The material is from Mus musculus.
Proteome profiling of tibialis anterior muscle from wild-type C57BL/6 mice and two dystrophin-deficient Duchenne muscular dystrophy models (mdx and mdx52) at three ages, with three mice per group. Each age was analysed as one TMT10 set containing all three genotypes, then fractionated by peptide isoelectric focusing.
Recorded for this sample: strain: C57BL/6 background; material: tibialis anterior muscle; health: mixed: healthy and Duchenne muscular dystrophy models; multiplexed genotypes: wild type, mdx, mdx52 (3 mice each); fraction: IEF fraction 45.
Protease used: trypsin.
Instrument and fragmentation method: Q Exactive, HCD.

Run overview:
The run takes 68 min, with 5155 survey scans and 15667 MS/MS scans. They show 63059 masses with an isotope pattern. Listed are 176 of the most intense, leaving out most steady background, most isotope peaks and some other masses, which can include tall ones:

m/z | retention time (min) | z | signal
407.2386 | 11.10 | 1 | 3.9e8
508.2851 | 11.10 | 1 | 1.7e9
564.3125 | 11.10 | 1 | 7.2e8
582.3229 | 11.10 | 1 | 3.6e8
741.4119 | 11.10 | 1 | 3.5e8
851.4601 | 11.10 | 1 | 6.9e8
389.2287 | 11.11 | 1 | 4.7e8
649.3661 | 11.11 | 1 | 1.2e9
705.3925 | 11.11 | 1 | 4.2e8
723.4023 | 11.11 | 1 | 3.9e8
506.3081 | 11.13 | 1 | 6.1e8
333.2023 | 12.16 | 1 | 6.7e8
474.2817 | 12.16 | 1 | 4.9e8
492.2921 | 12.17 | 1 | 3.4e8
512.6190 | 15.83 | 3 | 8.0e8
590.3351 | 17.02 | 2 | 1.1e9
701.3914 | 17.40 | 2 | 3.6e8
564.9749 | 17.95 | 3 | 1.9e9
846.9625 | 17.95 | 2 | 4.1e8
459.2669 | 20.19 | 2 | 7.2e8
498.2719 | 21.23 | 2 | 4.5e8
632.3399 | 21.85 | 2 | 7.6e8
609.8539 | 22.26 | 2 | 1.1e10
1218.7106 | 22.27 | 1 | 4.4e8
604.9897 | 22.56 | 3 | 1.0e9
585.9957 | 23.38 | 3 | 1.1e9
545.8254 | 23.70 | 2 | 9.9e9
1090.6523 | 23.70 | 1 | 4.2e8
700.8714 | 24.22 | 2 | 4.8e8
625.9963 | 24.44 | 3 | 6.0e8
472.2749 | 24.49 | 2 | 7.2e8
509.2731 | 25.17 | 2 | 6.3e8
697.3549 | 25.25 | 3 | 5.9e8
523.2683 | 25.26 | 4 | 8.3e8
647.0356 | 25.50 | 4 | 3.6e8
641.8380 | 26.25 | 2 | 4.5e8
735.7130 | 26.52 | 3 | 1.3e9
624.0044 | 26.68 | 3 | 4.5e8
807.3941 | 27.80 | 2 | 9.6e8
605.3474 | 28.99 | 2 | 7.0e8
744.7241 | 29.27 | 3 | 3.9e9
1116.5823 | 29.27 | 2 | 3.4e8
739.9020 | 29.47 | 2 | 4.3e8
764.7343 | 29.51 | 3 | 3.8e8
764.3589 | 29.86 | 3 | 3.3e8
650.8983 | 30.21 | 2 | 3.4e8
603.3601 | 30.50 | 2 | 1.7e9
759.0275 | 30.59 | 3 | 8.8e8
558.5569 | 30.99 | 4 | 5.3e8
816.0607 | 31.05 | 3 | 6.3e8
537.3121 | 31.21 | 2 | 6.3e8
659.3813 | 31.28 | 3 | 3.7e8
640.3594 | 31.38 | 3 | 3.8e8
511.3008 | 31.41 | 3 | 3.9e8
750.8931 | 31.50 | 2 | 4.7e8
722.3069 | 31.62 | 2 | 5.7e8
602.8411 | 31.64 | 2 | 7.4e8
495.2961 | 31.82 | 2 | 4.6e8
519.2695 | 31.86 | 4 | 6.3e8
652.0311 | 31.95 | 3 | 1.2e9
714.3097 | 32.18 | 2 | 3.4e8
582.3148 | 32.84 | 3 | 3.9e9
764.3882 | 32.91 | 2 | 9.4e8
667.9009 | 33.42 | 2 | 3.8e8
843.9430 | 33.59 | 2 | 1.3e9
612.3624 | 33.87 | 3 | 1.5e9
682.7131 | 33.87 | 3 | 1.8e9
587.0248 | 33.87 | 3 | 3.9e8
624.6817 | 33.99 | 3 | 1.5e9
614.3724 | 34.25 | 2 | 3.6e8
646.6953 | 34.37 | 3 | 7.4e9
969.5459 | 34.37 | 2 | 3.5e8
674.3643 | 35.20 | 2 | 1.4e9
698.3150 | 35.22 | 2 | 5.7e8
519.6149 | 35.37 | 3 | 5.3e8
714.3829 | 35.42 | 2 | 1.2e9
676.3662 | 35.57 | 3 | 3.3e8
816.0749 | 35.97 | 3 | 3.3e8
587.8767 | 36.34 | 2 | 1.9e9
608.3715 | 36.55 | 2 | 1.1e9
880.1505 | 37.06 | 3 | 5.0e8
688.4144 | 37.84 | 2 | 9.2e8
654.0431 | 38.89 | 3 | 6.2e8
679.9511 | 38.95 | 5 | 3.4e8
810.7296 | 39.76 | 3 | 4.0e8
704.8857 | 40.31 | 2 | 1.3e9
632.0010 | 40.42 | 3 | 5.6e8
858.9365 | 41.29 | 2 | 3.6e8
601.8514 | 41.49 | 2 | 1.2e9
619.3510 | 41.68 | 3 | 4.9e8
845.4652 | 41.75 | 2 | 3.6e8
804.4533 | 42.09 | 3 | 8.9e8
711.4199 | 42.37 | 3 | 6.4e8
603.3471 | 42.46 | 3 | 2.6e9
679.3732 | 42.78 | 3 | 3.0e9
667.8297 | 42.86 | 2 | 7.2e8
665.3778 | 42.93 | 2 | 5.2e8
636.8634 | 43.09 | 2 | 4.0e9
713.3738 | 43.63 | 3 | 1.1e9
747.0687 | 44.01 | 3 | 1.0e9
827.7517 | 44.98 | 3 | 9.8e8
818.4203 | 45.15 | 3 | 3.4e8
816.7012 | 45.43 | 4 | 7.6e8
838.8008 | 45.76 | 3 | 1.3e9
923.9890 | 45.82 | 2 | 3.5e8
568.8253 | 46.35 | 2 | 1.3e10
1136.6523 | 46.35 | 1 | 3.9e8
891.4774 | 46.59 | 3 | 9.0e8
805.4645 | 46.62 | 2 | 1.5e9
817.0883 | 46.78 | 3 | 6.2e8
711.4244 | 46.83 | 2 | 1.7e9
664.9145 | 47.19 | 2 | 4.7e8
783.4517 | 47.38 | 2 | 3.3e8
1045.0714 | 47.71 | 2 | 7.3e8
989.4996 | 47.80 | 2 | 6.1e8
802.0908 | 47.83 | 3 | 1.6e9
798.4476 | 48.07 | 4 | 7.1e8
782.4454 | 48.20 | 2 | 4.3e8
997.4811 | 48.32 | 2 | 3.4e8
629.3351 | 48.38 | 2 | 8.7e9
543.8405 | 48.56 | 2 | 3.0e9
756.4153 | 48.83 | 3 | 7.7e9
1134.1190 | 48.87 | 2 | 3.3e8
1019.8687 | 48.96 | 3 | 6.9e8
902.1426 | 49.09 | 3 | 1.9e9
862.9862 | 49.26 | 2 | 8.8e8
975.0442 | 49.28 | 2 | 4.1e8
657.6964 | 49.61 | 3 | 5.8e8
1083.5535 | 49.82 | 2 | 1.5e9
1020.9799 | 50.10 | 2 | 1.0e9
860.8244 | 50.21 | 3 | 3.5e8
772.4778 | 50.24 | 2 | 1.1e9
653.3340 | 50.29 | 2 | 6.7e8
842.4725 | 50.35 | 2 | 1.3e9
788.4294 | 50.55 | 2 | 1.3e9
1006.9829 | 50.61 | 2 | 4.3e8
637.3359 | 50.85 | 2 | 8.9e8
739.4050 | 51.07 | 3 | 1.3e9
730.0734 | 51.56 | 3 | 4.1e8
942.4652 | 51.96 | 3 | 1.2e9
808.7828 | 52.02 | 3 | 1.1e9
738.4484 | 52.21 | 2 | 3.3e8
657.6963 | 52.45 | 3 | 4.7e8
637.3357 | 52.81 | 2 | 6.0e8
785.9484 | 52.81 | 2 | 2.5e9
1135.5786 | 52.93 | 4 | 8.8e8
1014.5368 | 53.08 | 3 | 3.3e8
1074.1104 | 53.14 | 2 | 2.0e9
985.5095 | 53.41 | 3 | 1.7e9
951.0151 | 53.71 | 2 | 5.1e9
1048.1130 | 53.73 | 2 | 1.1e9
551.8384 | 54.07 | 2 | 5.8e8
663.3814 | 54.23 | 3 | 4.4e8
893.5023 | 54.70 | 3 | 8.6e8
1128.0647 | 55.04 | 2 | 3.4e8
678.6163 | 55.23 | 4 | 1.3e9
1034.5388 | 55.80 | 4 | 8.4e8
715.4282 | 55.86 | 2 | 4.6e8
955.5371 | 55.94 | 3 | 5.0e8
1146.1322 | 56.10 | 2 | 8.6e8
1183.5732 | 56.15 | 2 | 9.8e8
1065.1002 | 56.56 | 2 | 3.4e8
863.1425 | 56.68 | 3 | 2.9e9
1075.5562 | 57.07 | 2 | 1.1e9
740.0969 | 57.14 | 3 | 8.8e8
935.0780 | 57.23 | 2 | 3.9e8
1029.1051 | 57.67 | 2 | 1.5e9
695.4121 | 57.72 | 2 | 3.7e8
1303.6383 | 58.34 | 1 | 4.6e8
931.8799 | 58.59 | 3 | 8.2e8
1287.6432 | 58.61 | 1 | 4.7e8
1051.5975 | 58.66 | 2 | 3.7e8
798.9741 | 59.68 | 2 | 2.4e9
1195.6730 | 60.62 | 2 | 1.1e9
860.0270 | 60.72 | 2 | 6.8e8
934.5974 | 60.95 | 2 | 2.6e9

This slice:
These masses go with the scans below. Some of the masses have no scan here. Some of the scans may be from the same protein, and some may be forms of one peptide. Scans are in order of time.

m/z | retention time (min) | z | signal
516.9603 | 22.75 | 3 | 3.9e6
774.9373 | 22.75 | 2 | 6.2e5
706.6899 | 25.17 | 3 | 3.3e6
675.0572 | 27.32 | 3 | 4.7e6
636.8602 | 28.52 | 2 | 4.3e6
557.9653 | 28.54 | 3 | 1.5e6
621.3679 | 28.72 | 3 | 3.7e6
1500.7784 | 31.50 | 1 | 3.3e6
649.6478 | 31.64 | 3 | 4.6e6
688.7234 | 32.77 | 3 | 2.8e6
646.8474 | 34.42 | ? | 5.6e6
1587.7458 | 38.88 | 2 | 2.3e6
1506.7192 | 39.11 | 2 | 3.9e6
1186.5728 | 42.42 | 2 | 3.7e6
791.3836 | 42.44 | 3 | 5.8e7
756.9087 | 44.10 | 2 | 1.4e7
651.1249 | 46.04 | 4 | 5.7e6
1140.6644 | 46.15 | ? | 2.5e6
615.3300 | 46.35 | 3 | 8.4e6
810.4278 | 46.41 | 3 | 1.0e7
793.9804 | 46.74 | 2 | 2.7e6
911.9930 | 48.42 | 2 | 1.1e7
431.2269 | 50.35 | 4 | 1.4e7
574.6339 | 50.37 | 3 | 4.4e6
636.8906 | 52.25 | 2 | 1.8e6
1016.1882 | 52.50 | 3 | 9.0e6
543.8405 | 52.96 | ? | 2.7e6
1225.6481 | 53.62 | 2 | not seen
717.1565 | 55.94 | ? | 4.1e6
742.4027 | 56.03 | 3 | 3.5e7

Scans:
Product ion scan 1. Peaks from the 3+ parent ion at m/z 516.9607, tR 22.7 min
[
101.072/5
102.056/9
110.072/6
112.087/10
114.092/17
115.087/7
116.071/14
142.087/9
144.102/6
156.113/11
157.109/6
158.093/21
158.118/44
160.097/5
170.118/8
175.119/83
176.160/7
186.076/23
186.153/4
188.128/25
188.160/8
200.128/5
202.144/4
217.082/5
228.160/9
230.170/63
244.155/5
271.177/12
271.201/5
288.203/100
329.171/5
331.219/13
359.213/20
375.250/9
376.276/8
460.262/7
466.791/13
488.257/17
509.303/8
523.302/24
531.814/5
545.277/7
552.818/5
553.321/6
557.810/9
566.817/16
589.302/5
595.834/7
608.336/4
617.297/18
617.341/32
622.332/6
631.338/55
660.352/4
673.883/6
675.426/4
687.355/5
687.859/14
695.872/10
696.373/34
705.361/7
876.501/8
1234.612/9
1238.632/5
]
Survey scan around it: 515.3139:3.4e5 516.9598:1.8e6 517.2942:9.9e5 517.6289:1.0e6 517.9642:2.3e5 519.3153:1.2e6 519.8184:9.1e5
Fragment matches: y1 (175.119), y2 (288.203), y6++ (466.791), y8++ (595.834), b1 (359.213), b2 (488.257), b3 (617.297), b5++ (523.302), b6++ (566.817), b7++ (631.338), y1-H2O (157.109), y1-NH3 (158.093), y2-NH3 (271.177), b6-H2O++ (557.810), b7-H2O++ (622.332), a1 (331.219), a2 (460.262), a3 (589.302), int. SE (217.082), imm(E) (102.056), imm(R-NH3) (112.087), cleaved tag (230.170)
Candidate: [+229.1629]-EEEAK[+229.1629]SELR
How sure: 0.99

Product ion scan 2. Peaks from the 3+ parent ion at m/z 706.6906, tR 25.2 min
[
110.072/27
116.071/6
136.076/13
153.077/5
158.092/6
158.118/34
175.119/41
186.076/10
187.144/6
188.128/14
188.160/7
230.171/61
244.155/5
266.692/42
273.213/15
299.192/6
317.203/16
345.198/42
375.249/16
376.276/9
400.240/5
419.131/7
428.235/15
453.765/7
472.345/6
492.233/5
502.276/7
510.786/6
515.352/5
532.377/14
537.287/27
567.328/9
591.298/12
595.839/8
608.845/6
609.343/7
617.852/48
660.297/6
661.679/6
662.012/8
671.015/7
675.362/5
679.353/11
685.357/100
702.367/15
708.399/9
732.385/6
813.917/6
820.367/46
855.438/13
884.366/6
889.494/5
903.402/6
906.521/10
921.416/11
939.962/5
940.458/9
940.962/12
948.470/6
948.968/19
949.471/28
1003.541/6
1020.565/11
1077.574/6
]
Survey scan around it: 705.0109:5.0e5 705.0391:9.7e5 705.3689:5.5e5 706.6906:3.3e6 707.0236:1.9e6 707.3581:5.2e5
Fragment matches: y1 (175.119), y2 (532.377), y2++ (266.692), y6 (906.521), y6++ (453.765), y7 (1020.565), y7++ (510.786), y8++ (567.328), y9++ (617.852), y10++ (675.362), y11++ (732.385), y12++ (813.917), b1 (345.198), b2 (492.233), b5 (884.366), y1-NH3 (158.092), y2-NH3 (515.352), y6-NH3 (889.494), y7-NH3 (1003.541), y7-NH3++ (502.276), y9-H2O++ (608.845), y9-NH3++ (609.343), b2-CH4SO (428.235), b3-CH4SO (591.298), b5-CH4SO (820.367), b6-CH4SO (921.416), a1 (317.203), precursor-CH4SO+++ (685.357), imm(Y) (136.076), cleaved tag (230.171)
Candidate: [+229.1629]-DM[+15.9949]YNDTLNGSTEK[+229.1629]R
How sure: 0.99

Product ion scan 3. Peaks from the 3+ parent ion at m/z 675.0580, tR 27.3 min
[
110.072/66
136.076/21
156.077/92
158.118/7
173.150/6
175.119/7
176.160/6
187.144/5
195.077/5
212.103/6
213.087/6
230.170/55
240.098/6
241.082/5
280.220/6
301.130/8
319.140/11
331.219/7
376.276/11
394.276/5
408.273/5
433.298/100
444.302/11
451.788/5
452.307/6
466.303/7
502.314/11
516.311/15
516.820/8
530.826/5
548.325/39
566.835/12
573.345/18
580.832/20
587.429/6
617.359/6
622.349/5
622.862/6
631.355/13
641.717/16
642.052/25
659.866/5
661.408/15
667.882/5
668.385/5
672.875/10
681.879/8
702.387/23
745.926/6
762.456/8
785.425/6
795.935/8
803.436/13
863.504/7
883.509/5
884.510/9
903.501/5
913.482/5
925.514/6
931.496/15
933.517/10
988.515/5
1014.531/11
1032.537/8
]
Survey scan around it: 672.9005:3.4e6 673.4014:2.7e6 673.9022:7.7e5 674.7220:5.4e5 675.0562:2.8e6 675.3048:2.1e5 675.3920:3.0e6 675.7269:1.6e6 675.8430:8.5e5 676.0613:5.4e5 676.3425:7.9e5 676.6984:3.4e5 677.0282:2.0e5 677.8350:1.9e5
Fragment matches: y1 (376.276), y2 (433.298), y3 (548.325), y4 (661.408), y5 (762.456), y6 (863.504), b1 (587.429), b2++ (408.273), b3++ (451.788), b4++ (516.311), b5++ (580.832), b6++ (631.355), b7++ (681.879), b9++ (795.935), b6-H2O++ (622.349), b7-H2O++ (672.875), cleaved tag (230.170)
Candidate: [+229.1629]-K[+229.1629]K[+100.0160]SEETTIDGK[+229.1629]
How sure: 0.90

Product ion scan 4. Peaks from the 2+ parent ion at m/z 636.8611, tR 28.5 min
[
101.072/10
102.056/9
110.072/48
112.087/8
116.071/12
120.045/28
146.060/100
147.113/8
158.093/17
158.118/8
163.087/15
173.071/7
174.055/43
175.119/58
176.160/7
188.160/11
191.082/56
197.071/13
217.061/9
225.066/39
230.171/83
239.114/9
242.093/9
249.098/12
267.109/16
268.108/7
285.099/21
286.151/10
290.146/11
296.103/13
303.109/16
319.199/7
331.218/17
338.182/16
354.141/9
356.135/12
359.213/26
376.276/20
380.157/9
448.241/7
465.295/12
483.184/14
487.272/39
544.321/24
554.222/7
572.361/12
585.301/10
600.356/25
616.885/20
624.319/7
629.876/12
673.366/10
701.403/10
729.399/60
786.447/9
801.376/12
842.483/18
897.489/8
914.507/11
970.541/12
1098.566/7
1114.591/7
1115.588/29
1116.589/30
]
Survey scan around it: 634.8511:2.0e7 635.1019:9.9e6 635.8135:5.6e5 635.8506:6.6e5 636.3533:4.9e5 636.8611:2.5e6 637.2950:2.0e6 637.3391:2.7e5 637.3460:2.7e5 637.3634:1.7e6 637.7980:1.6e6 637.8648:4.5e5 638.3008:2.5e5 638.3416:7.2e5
Fragment matches: y1 (175.119), y4 (544.321), y5 (673.366), y6 (786.447), y7 (914.507), b1 (359.213), b2 (487.272), b3 (600.356), b4 (729.399), b5 (842.483), b6 (970.541), y1-NH3 (158.093), y2-NH3 (286.151), a1 (331.218), a3 (572.361), a4 (701.403), imm(Q) (101.072), imm(E) (102.056), imm(R-NH3) (112.087), cleaved tag (230.171)
Candidate: [+229.1629]-EQLELQQR
How sure: 0.99

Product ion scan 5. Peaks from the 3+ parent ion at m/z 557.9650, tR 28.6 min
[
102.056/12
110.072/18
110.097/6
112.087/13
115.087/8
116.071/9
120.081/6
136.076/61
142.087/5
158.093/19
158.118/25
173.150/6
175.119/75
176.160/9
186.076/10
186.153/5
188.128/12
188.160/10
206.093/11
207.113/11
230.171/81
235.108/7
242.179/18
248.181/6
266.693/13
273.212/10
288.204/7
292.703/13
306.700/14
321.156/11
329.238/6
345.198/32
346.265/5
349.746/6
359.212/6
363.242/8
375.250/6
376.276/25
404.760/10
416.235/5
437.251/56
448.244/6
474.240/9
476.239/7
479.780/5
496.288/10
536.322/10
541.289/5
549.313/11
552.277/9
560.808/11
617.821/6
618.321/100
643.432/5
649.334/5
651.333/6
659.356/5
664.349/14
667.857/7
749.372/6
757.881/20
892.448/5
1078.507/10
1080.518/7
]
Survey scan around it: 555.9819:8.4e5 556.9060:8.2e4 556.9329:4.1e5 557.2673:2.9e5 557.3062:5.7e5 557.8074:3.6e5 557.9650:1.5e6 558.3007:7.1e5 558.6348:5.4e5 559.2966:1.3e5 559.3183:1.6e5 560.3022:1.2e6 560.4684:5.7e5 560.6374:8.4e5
Fragment matches: y1 (175.119), y3 (437.251), y4 (552.277), y9++ (664.349), b1 (345.198), b2 (476.239), b5++ (496.288), b6++ (560.808), b7++ (618.321), b8++ (667.857), y1-NH3 (158.093), y2-NH3 (321.156), a2 (448.244), int. GK[+229.1629]ED (659.356), imm(E) (102.056), imm(R-NH3) (112.087), imm(Y) (136.076), cleaved tag (230.171)
Candidate: [+229.1629]-DMTGK[+229.1629]EDVYR
How sure: 0.99

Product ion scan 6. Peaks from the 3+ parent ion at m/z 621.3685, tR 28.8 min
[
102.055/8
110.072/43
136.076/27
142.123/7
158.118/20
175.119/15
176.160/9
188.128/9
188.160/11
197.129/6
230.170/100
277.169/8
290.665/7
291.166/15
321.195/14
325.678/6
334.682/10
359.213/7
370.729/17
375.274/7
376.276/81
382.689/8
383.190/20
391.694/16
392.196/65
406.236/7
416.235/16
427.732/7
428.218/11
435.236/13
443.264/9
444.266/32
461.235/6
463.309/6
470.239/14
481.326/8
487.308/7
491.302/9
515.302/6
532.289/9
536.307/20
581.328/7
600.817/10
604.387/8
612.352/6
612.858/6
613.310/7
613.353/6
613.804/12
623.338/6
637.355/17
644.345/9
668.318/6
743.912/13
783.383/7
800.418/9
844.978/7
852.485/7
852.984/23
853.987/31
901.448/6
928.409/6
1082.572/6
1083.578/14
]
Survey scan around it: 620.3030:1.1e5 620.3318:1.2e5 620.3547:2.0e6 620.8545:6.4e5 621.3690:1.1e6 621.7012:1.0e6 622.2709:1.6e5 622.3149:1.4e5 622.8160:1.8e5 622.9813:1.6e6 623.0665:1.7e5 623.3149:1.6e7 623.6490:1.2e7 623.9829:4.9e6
Fragment matches: y1 (376.276), y2 (491.302), y3 (604.387), y4++ (481.326), b2 (416.235), b3 (515.302), b4 (644.345), b6 (901.448), b9++ (743.912), a3 (487.308), imm(E) (102.055), cleaved tag (230.170)
Candidate: [+229.1629]-GEVEQEK[+229.1629]LDK[+229.1629]
How sure: 0.99

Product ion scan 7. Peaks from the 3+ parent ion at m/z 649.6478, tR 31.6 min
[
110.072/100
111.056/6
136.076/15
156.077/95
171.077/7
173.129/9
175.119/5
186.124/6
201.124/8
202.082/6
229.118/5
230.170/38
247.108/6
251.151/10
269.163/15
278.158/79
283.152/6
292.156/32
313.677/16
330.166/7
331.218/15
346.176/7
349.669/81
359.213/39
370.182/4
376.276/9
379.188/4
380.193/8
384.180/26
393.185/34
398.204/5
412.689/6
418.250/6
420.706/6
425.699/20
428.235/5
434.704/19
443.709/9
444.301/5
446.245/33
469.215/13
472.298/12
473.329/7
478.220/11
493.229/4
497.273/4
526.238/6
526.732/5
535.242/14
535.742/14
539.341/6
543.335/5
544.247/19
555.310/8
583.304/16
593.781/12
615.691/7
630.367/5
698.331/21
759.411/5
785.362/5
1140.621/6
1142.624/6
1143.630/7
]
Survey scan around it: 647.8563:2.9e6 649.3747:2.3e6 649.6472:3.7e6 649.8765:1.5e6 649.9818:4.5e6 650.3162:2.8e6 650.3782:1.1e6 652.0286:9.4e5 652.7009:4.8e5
Fragment matches: none
Candidate: not identified

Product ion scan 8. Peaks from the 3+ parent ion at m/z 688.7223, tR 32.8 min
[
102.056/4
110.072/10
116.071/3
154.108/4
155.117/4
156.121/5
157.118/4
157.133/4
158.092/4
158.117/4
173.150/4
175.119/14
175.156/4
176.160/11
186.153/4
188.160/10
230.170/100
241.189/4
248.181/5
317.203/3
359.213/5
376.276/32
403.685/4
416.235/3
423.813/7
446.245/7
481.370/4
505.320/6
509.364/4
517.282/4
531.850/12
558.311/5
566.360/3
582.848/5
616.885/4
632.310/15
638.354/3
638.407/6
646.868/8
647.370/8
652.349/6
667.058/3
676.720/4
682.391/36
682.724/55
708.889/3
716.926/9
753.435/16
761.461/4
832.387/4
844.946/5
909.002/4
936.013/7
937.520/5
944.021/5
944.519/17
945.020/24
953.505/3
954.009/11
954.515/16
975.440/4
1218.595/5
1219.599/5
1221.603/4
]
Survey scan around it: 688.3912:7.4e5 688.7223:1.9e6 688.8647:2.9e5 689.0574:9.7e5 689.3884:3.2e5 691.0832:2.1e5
Fragment matches: y1 (376.276), y2 (505.320), y4 (761.461), y6++ (616.885), y8++ (716.926), b1 (317.203), b2 (446.245), b3 (517.282), b4 (632.310), b6 (832.387), b8++ (652.349), b9++ (708.889), b11++ (844.946), imm(E) (102.056), cleaved tag (230.170)
Candidate: [+229.1629]-SEADAEK[+229.1629]NLE[+14.0157]EK[+229.1629]
How sure: 0.85

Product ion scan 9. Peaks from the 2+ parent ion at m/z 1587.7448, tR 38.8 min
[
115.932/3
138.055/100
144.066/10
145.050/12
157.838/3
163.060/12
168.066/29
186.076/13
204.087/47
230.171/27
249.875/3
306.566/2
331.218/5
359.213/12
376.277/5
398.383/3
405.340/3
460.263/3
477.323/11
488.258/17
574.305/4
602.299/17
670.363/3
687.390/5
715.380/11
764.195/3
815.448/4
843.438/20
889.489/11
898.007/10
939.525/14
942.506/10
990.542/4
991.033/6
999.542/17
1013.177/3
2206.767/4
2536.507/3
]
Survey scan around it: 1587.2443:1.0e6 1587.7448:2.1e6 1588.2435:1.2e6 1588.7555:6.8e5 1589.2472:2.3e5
Fragment matches: y1 (376.277), y2 (477.323), b1 (359.213), b2 (488.258), b3 (602.299), b4 (715.380), b5 (843.438), b6 (942.506), a1 (331.218), a2 (460.263), a3 (574.305), a4 (687.390), a5 (815.448), ox HexNAc fragment (138.055), ox HexNAc fragment (144.066), ox HexNAc-2H2O (168.066), ox HexNAc-H2O (186.076), ox HexNAc (204.087), Y0++ (898.007), Y1++ (999.542), cleaved tag (230.171)
Candidate: [+229.1629]-EENLQVYN[+1378.4757]VTK[+229.1629] at M+1
How sure: 0.90

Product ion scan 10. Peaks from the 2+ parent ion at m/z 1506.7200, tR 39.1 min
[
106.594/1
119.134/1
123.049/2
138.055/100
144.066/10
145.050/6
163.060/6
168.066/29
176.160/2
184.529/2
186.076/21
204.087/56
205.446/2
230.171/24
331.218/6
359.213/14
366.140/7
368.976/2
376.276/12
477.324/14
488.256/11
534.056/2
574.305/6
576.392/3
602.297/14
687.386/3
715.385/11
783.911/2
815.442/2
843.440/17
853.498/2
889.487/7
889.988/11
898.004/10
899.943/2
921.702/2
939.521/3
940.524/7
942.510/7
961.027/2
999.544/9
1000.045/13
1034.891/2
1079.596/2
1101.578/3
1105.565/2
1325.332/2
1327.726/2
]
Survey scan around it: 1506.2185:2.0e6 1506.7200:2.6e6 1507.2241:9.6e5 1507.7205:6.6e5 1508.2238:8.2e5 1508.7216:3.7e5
Fragment matches: y1 (376.276), y2 (477.324), y3 (576.392), y5 (853.498), b1 (359.213), b2 (488.256), b3 (602.297), b4 (715.385), b5 (843.440), b6 (942.510), b7 (1105.565), a1 (331.218), a3 (574.305), a4 (687.386), a5 (815.442), ox HexNAc fragment (138.055), ox HexNAc fragment (144.066), ox HexNAc-2H2O (168.066), ox HexNAc-H2O (186.076), ox HexNAc (204.087), ox HexHexNAc (366.140), Y0++ (898.004), Y1++ (999.544), cleaved tag (230.171), Y1++ isotope (1000.045)
Candidate: [+229.1629]-EENLQVYN[+1216.4229]VTK[+229.1629] at M+1
How sure: 0.90

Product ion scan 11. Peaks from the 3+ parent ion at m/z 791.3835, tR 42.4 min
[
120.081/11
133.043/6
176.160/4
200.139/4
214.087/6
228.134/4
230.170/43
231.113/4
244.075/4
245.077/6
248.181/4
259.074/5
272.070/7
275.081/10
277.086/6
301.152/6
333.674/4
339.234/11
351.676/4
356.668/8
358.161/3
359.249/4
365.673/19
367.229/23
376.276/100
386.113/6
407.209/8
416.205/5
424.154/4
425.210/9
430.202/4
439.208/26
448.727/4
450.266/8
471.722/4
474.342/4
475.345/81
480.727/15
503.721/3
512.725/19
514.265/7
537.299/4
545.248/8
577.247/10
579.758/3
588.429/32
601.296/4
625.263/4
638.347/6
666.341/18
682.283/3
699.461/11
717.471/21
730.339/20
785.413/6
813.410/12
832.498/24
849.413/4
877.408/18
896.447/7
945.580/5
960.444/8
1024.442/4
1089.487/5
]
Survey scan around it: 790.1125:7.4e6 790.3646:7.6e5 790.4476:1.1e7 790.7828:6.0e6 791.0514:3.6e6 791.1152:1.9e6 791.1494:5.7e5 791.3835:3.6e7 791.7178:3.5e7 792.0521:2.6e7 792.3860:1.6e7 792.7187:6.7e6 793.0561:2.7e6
Fragment matches: y1 (376.276), y2 (475.345), y3 (588.429), y4 (717.471), y5 (832.498), y6 (945.580), b1 (367.229), b2 (514.265), b3 (601.296), b3++ (301.152), b4 (730.339), b4++ (365.673), b5 (877.408), b5++ (439.208), b6 (1024.442), b6++ (512.725), b7++ (577.247), y1-NH3 (359.249), y4-H2O (699.461), y9-NH3++ (666.341), b2-CH4SO (450.266), b3-CH4SO (537.299), b4-H2O++ (356.668), b5-CH4SO (813.410), b5-H2O++ (430.202), b6-CH4SO (960.444), b6-H2O++ (503.721), b7-CH4SO (1089.487), a1 (339.234), a5 (849.413), int. NL-CO (200.139), int. NL (228.134), int. DE (245.077), int. M[+15.9949]E-H2O (259.074), int. C[+57.0215]N (275.081), int. M[+15.9949]E (277.086), int. LDE (358.161), int. EFM[+15.9949] (424.154), imm(F) (120.081), imm(C(cam)) (133.043), cleaved tag (230.170)
Candidate: [+229.1629]-HM[+15.9949]SEFM[+15.9949]EC[+57.0215]NLDELVK[+229.1629]
How sure: 0.99

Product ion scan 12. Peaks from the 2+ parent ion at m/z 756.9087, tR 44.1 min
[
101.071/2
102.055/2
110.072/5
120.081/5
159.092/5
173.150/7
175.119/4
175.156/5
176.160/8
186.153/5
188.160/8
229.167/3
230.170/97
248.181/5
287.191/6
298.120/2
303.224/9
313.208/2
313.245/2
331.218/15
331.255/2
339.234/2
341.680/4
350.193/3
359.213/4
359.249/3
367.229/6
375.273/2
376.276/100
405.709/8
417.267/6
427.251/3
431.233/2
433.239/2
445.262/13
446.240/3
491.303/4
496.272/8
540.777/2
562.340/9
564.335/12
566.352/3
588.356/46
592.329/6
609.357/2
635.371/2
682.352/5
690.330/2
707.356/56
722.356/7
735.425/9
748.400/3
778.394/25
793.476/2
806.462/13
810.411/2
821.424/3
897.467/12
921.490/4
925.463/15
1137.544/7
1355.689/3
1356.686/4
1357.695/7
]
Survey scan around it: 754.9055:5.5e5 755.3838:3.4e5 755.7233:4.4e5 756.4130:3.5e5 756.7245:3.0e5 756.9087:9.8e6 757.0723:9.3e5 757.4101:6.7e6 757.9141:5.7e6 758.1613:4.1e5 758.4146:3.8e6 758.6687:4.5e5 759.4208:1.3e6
Fragment matches: y1 (376.276), y2 (491.303), y3 (588.356), y4 (735.425), y5 (806.462), y6 (921.490), b1 (331.218), b2 (445.262), b3 (592.329), b4 (707.356), b5 (778.394), b6 (925.463), b8 (1137.544), y1-NH3 (359.249), y4-H2O++ (359.213), b2-H2O (427.251), b4-NH3 (690.330), a1 (303.224), a2 (417.267), a3 (564.335), a6 (897.467), precursor-NH3++ (748.400), imm(F) (120.081), cleaved tag (230.170)
Candidate: [+229.1629]-TNFDAFPDK[+229.1629]
How sure: 0.99

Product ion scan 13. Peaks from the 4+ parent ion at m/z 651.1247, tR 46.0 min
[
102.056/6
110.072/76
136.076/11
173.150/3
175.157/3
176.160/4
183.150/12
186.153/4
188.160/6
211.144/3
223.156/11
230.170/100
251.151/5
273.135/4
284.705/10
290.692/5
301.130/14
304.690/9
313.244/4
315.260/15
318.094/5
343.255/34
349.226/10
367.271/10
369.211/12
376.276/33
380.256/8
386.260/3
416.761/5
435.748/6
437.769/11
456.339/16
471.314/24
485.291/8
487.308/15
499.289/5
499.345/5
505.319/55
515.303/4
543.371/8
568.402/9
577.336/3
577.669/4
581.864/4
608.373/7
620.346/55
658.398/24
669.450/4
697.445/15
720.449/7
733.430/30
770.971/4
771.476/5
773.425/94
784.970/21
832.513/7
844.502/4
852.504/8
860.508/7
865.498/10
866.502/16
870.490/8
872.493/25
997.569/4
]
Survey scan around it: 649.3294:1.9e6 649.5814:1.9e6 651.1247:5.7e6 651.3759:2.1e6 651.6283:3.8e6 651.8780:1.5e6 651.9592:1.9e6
Fragment matches: y1 (376.276), y2 (505.319), y3 (620.346), y4 (733.430), y5 (870.490), y5++ (435.748), y10++ (865.498), y10+++ (577.336), b1 (343.255), b2 (456.339), b3 (543.371), b4 (658.398), b5 (773.425), b6 (872.493), b9++ (720.449), b10++ (784.970), b11++ (866.502), y2-H2O (487.308), a1 (315.260), a6 (844.502), int. PI-CO (183.150), int. PI (211.144), int. HI-CO (223.156), int. HI (251.151), int. YH-CO (273.135), int. YH (301.130), int. SDD (318.094), int. PIK[+229.1629] (568.402), int. PIK[+229.1629]E (697.445), int. PIK[+229.1629]EY (860.508), int. PIK[+229.1629]EYH (997.569), imm(E) (102.056), imm(H) (110.072), imm(Y) (136.076), cleaved tag (230.170), y10+++ isotope (577.669)
Candidate: [+229.1629]-ILSDDVPIK[+229.1629]EYHIDEK[+229.1629]
How sure: 0.99

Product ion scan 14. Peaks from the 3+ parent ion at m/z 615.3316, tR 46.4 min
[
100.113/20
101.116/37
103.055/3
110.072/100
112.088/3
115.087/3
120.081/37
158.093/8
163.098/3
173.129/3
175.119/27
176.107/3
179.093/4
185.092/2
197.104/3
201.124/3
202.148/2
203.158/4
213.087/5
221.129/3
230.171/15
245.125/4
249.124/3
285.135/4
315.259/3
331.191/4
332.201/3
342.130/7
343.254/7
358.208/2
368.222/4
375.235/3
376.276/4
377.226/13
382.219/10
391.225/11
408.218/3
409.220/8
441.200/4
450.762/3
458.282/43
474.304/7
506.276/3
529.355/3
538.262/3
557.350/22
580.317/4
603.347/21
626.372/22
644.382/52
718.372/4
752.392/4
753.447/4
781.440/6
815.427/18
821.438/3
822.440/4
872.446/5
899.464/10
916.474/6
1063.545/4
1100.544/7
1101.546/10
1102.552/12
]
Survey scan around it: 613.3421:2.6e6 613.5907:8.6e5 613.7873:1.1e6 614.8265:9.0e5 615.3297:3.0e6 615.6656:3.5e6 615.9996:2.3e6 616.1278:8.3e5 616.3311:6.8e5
Fragment matches: y1 (175.119), y3 (375.235), y4 (474.304), y5 (603.347), y6 (718.372), y7 (815.427), y7++ (408.218), y8 (916.474), y9 (1063.545), b1 (343.254), b2 (458.282), b3 (557.350), b4 (644.382), b5 (781.440), b5++ (391.225), y1-NH3 (158.093), y3-NH3 (358.208), b4-H2O (626.372), b5-H2O++ (382.219), b7-H2O++ (506.276), a1 (315.259), a3 (529.355), a5 (753.447), int. VT-CO (173.129), int. PD-CO (185.092), int. VT (201.124), int. PD (213.087), int. FT-CO (221.129), int. FT (249.124), int. HF (285.135), int. PDE (342.130), int. PDEV (441.200), imm(H) (110.072), imm(R-NH3) (112.088), imm(F) (120.081), cleaved tag (230.171)
Candidate: [+229.1629]-LDVSHFTPDEVTVR
How sure: 0.99

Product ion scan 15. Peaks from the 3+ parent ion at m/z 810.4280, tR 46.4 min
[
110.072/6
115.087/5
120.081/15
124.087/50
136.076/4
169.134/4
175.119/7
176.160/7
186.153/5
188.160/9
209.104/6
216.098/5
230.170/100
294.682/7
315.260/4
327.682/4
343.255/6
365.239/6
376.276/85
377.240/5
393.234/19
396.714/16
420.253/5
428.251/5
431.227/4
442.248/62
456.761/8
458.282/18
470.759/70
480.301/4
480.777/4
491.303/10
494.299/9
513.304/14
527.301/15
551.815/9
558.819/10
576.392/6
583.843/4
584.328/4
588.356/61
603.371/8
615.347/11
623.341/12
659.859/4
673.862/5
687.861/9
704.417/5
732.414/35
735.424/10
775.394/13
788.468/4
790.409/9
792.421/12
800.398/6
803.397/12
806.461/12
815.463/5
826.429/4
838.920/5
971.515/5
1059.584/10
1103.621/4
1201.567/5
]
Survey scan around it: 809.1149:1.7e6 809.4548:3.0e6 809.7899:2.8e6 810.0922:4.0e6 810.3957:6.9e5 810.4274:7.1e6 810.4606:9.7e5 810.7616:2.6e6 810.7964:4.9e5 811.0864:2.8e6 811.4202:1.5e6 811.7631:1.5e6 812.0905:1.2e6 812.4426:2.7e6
Fragment matches: y1 (376.276), y2 (491.303), y3 (588.356), y3++ (294.682), y4 (735.424), y5 (806.461), b1 (377.240), b5 (792.421), b5++ (396.714), b5-NH3 (775.394), b7-NH3 (971.515), b12-NH3++ (803.397), b13-NH3++ (838.920), imm(F) (120.081), cleaved tag (230.170)
Candidate: [+229.1629]-FGSRDPVRTN[+0.9840]FDAFPDK[+229.1629] at M+1
How sure: 0.85

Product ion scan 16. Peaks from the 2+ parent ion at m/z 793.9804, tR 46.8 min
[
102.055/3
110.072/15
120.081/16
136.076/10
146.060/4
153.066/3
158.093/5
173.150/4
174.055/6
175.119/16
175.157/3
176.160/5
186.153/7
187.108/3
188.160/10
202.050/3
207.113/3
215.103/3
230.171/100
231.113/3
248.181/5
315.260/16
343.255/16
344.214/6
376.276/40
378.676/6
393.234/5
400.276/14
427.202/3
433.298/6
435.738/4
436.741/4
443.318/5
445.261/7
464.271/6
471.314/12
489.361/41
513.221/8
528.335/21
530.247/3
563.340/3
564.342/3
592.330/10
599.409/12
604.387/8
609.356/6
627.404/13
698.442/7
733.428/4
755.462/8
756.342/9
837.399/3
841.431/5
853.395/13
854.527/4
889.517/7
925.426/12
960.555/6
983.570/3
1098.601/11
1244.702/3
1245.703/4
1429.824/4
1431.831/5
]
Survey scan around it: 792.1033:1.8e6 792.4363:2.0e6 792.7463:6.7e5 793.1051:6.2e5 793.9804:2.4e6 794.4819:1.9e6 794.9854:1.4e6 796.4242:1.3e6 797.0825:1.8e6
Fragment matches: y1 (376.276), y2 (489.361), y3 (604.387), y4 (733.428), y6 (889.517), y6++ (445.261), y7 (960.555), y11 (1244.702), b1 (343.255), b2 (400.276), b3 (471.314), b4 (528.335), b5 (627.404), b6 (698.442), b7 (755.462), b8 (854.527), b9 (983.570), b10 (1098.601), a1 (315.260), a3 (443.318), a5 (599.409), imm(E) (102.055), cleaved tag (230.171), y11 isotope (1245.703)
Candidate: [+229.1629]-LGAGVAGVEDIK[+229.1629]
How sure: 0.99

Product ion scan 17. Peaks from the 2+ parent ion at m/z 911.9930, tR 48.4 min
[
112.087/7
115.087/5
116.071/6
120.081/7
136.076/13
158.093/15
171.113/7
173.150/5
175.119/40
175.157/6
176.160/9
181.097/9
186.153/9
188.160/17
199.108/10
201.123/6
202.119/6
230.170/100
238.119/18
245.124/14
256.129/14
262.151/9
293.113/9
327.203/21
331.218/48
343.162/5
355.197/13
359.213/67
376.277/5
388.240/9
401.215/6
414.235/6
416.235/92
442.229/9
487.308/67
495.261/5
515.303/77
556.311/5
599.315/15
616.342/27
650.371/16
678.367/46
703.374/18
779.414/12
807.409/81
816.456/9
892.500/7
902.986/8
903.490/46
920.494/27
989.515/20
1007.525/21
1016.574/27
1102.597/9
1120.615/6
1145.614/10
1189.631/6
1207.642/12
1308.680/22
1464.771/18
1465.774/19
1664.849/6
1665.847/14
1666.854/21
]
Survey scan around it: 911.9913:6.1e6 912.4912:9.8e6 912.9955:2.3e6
Fragment matches: y1 (175.119), y2 (262.151), y6 (616.342), y7 (703.374), y8 (816.456), y9 (903.490), y10 (1016.574), y11 (1145.614), y12 (1308.680), y14 (1464.771), b1 (359.213), b2 (416.235), b3 (515.303), b4 (678.367), b5 (807.409), b6 (920.494), b7 (1007.525), b8 (1120.615), b9 (1207.642), y1-NH3 (158.093), y2-NH3 (245.124), y4-NH3 (401.215), y6-NH3 (599.315), b7-H2O (989.515), b8-H2O (1102.597), b9-H2O (1189.631), a1 (331.218), a2 (388.240), a3 (487.308), a4 (650.371), a5 (779.414), a6 (892.500), precursor-H2O++ (902.986), int. PT-CO (171.113), int. PT-H2O (181.097), int. PT (199.108), int. IS (201.123), int. PTG-H2O (238.119), int. PTG (256.129), int. YE (293.113), int. SPTG (343.162), int. PTGV (355.197), int. PTGVS (442.229), imm(R-NH3) (112.087), imm(Y) (136.076), cleaved tag (230.170), y14 isotope (1465.774)
Candidate: [+229.1629]-EGVYEISLSPTGVSR
How sure: 0.99

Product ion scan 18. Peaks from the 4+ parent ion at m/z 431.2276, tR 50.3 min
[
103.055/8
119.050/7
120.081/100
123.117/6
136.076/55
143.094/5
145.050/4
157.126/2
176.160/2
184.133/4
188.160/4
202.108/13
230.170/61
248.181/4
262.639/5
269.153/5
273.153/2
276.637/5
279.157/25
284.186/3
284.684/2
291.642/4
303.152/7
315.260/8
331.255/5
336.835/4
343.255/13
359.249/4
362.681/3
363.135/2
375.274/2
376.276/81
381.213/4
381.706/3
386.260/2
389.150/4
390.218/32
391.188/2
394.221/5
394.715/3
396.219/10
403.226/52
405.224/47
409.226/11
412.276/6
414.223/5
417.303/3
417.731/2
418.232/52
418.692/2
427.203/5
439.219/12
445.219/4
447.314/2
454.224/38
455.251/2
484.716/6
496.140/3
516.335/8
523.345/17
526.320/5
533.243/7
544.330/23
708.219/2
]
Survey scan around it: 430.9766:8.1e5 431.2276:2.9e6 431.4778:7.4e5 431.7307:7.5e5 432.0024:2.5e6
Fragment matches: y1 (376.276), y2 (523.345), y4++ (427.203), y5++ (484.716), y6++ (533.243), b1 (343.255), b3 (544.330), y1-NH3 (359.249), y4-NH3++ (418.692), b2-H2O (412.276), b3-H2O (526.320), a1 (315.260), a3 (516.335), imm(F) (120.081), imm(Y) (136.076), cleaved tag (230.170)
Candidate: [+229.1629]-ISNIPDEYFK[+229.1629] with a calcium ion in place of two protons (+37.947 Da); the site is not settled
How sure: 0.90

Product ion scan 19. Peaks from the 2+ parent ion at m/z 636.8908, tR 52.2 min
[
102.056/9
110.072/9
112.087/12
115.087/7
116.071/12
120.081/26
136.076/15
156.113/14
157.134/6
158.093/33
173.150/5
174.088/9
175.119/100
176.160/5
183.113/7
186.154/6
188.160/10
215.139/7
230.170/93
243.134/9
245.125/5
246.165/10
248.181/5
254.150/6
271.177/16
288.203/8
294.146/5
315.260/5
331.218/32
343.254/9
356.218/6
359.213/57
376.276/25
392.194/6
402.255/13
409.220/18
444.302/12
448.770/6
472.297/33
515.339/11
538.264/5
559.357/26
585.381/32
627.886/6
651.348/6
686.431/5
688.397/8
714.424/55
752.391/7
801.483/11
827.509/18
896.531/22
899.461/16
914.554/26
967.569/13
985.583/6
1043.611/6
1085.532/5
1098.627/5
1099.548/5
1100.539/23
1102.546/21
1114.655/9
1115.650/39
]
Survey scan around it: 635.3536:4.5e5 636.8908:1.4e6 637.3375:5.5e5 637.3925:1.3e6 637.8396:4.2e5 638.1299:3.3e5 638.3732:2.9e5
Fragment matches: y1 (175.119), y2 (288.203), y5 (559.357), y6 (688.397), y7 (801.483), b1 (359.213), b2 (472.297), b3 (585.381), b4 (714.424), b5 (827.509), b7 (985.583), y1-NH3 (158.093), y2-NH3 (271.177), b6-H2O (896.531), b7-H2O (967.569), a1 (331.218), a2 (444.302), a4 (686.431), precursor-H2O++ (627.886), int. LE-CO (215.139), int. LE (243.134), int. ILE (356.218), imm(E) (102.056), imm(R-NH3) (112.087), cleaved tag (230.170)
Candidate: [+229.1629]-EILELSALR
How sure: 0.99

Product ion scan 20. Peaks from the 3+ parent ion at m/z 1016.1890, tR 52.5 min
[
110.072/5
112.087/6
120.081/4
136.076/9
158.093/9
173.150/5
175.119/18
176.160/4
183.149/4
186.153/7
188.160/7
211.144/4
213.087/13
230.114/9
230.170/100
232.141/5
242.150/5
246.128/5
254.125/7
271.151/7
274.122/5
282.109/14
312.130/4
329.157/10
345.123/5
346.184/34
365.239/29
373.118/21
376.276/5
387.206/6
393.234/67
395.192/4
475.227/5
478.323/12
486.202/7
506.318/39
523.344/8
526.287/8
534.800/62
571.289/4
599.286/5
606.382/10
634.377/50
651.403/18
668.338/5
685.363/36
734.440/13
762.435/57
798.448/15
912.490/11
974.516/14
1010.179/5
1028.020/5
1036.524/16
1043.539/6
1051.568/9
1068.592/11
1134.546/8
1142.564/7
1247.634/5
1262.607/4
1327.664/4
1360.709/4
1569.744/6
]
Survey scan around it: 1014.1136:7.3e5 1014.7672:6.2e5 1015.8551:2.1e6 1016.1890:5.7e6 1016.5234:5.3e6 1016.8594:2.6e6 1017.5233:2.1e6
Fragment matches: y1 (175.119), y2 (232.141), y3 (346.184), y4 (475.227), y6 (685.363), y7 (798.448), y9 (1068.592), y9++ (534.800), y18++ (1036.524), y20++ (1142.564), b1 (393.234), b2 (506.318), b3 (634.377), b4 (762.435), b6 (974.516), b7 (1134.546), b8 (1247.634), b9 (1360.709), y1-NH3 (158.093), y3-NH3 (329.157), y5-NH3 (571.289), y6-NH3 (668.338), y9-NH3 (1051.568), y9-NH3++ (526.287), y14-NH3 (1569.744), a1 (365.239), a2 (478.323), a3 (606.382), a4 (734.440), precursor-NH3+++ (1010.179), int. LP-CO (183.149), int. LP (211.144), int. PD (213.087), int. LQ (242.150), int. C[+57.0215]L-CO (246.128), int. NR (271.151), int. C[+57.0215]L (274.122), int. PDC[+57.0215] (373.118), int. C[+57.0215]LL (387.206), int. PDC[+57.0215]L (486.202), int. PDC[+57.0215]LL (599.286), imm(R-NH3) (112.087), imm(Y) (136.076), cleaved tag (230.170)
Candidate: [+229.1629]-YLQQPDC[+57.0215]LLVGTNMDNRLPLENGR at M+1
How sure: 0.99

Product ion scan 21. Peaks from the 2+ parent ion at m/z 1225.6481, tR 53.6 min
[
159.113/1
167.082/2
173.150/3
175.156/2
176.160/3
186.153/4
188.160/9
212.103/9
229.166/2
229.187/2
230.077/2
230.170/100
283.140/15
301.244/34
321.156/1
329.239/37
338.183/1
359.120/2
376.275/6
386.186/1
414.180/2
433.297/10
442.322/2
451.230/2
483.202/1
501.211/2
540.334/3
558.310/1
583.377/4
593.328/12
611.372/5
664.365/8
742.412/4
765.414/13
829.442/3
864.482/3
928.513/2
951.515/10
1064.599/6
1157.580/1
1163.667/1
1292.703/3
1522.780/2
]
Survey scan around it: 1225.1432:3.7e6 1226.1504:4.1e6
Fragment matches: y1 (376.275), y2 (433.297), y3 (593.328), y4 (664.365), y5 (765.414), y6 (864.482), y7 (951.515), y8 (1064.599), y9 (1163.667), y10 (1292.703), b1 (329.239), b3 (540.334), b4 (611.372), b5 (742.412), b6 (829.442), b7 (928.513), b9 (1157.580), a1 (301.244), a4 (583.377), int. PN (212.103), int. ND (230.077), int. PNA (283.140), int. NDE (359.120), int. PNAM (414.180), int. PNAMS (501.211), cleaved tag (230.170)
Candidate: [+229.1629]-VPNAMSVNDEVLSVTAC[+57.0215]GK[+229.1629] at M+1
How sure: 0.99

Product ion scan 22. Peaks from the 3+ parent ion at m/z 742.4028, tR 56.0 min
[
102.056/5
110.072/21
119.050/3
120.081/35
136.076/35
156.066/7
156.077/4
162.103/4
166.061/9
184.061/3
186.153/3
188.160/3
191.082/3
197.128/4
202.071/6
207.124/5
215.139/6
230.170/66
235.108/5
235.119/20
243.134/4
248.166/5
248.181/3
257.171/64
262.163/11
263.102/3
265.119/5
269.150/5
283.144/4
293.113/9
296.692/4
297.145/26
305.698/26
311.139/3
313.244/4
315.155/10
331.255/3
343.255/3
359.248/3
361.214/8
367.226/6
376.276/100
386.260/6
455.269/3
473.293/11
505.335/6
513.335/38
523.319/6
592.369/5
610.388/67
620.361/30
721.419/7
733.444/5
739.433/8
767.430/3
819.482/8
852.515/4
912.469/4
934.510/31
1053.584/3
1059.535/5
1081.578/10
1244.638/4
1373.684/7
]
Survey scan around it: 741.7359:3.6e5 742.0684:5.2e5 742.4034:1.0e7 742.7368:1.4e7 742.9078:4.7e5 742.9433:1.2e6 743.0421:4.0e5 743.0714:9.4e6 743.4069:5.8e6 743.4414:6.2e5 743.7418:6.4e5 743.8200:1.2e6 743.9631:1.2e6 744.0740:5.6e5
Fragment matches: y1 (376.276), y2 (513.335), y2++ (257.171), y3 (610.388), y3++ (305.698), y4 (739.433), y5 (852.515), b4 (819.482), b5 (934.510), b6 (1081.578), b7 (1244.638), b8 (1373.684), y1-NH3 (359.248), y4-H2O (721.419), y4-H2O++ (361.214), a6 (1053.584), int. PH-CO (207.124), int. EL-CO (215.139), int. DF-CO (235.108), int. PH (235.119), int. EL (243.134), int. DF (263.102), int. YE-CO (265.119), int. FY-CO (283.144), int. YE (293.113), int. FY (311.139), imm(E) (102.056), imm(H) (110.072), imm(F) (120.081), imm(Y) (136.076), cleaved tag (230.170)
Candidate: [+229.1629]-TIFK[+100.0160]DFYELEPHK[+229.1629]
How sure: 0.90

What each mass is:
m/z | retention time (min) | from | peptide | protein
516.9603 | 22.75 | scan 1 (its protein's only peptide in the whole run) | [+229.1629]-EEEAK[+229.1629]SELR | Eif2b4 (rests on one peptide)
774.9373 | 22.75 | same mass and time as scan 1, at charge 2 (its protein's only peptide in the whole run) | [+229.1629]-EEEAK[+229.1629]SELR | Eif2b4 (rests on one peptide)
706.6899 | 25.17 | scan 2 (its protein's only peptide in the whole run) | [+229.1629]-DM[+15.9949]YNDTLNGSTEK[+229.1629]R | Qki (rests on one peptide)
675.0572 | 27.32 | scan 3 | [+229.1629]-K[+229.1629]K[+100.0160]SEETTIDGK[+229.1629] | Trdn
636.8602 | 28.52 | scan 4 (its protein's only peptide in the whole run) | [+229.1629]-EQLELQQR | Mad1l1 (rests on one peptide)
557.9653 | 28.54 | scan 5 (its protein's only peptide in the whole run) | [+229.1629]-DMTGK[+229.1629]EDVYR | Copg2 (rests on one peptide)
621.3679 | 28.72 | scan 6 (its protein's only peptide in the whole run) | [+229.1629]-GEVEQEK[+229.1629]LDK[+229.1629] | Atp2b4 (rests on one peptide)
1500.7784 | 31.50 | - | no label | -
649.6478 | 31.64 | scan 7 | no label | -
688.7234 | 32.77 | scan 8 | [+229.1629]-SEADAEK[+229.1629]NLE[+14.0157]EK[+229.1629] | Ncl
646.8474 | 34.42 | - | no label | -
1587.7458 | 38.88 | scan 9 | [+229.1629]-EENLQVYN[+1378.4757]VTK[+229.1629] at M+1 | Trdn
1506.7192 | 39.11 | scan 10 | [+229.1629]-EENLQVYN[+1216.4229]VTK[+229.1629] at M+1 | Trdn
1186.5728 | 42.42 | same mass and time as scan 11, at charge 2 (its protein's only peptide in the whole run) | [+229.1629]-HM[+15.9949]SEFM[+15.9949]EC[+57.0215]NLDELVK[+229.1629] | Psma1 (rests on one peptide)
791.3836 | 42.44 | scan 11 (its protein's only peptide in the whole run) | [+229.1629]-HM[+15.9949]SEFM[+15.9949]EC[+57.0215]NLDELVK[+229.1629] | Psma1 (rests on one peptide)
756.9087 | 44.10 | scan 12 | [+229.1629]-TNFDAFPDK[+229.1629] | Pygm
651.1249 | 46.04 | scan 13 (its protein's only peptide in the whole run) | [+229.1629]-ILSDDVPIK[+229.1629]EYHIDEK[+229.1629] | Rad23a (rests on one peptide)
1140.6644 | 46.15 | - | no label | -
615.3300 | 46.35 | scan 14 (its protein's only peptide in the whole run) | [+229.1629]-LDVSHFTPDEVTVR | Hspb2 (rests on one peptide)
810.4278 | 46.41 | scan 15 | [+229.1629]-FGSRDPVRTN[+0.9840]FDAFPDK[+229.1629] at M+1 | Pygm
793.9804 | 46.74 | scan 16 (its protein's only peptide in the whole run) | [+229.1629]-LGAGVAGVEDIK[+229.1629] | Rps6kc1 (rests on one peptide)
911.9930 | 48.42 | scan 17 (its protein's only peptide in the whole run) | [+229.1629]-EGVYEISLSPTGVSR | Alkbh3 (rests on one peptide)
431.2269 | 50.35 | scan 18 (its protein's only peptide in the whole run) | [+229.1629]-ISNIPDEYFK[+229.1629] plus a calcium ion in place of two protons (+37.947 Da), site not determined | Lum (rests on one peptide)
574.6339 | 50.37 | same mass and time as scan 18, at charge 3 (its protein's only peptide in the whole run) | [+229.1629]-ISNIPDEYFK[+229.1629], carrying a calcium ion in place of two protons (+37.947 Da) at an undetermined site | Lum (rests on one peptide)
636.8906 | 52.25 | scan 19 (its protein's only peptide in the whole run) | [+229.1629]-EILELSALR | Tbc1d2b (rests on one peptide)
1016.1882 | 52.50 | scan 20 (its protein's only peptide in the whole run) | [+229.1629]-YLQQPDC[+57.0215]LLVGTNMDNRLPLENGR at M+1 | Pgp (rests on one peptide)
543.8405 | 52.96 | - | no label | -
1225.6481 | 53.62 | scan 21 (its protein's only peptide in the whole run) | [+229.1629]-VPNAMSVNDEVLSVTAC[+57.0215]GK[+229.1629] at M+1 | Mug1 (rests on one peptide)
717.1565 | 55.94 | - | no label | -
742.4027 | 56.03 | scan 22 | [+229.1629]-TIFK[+100.0160]DFYELEPHK[+229.1629] | Pygm

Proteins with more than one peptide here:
- Scans 3, 9 and 10: 2 peptides of Triadin (Trdn, E9Q9K5). These scans cover residues 333-343 and 577-587 of its 693 residues.
- Scans 12, 15 and 22: 3 peptides of Glycogen phosphorylase, muscle form (Pygm, Q9WUB3). These scans cover residues 317-333 and 467-479 of its 842 residues.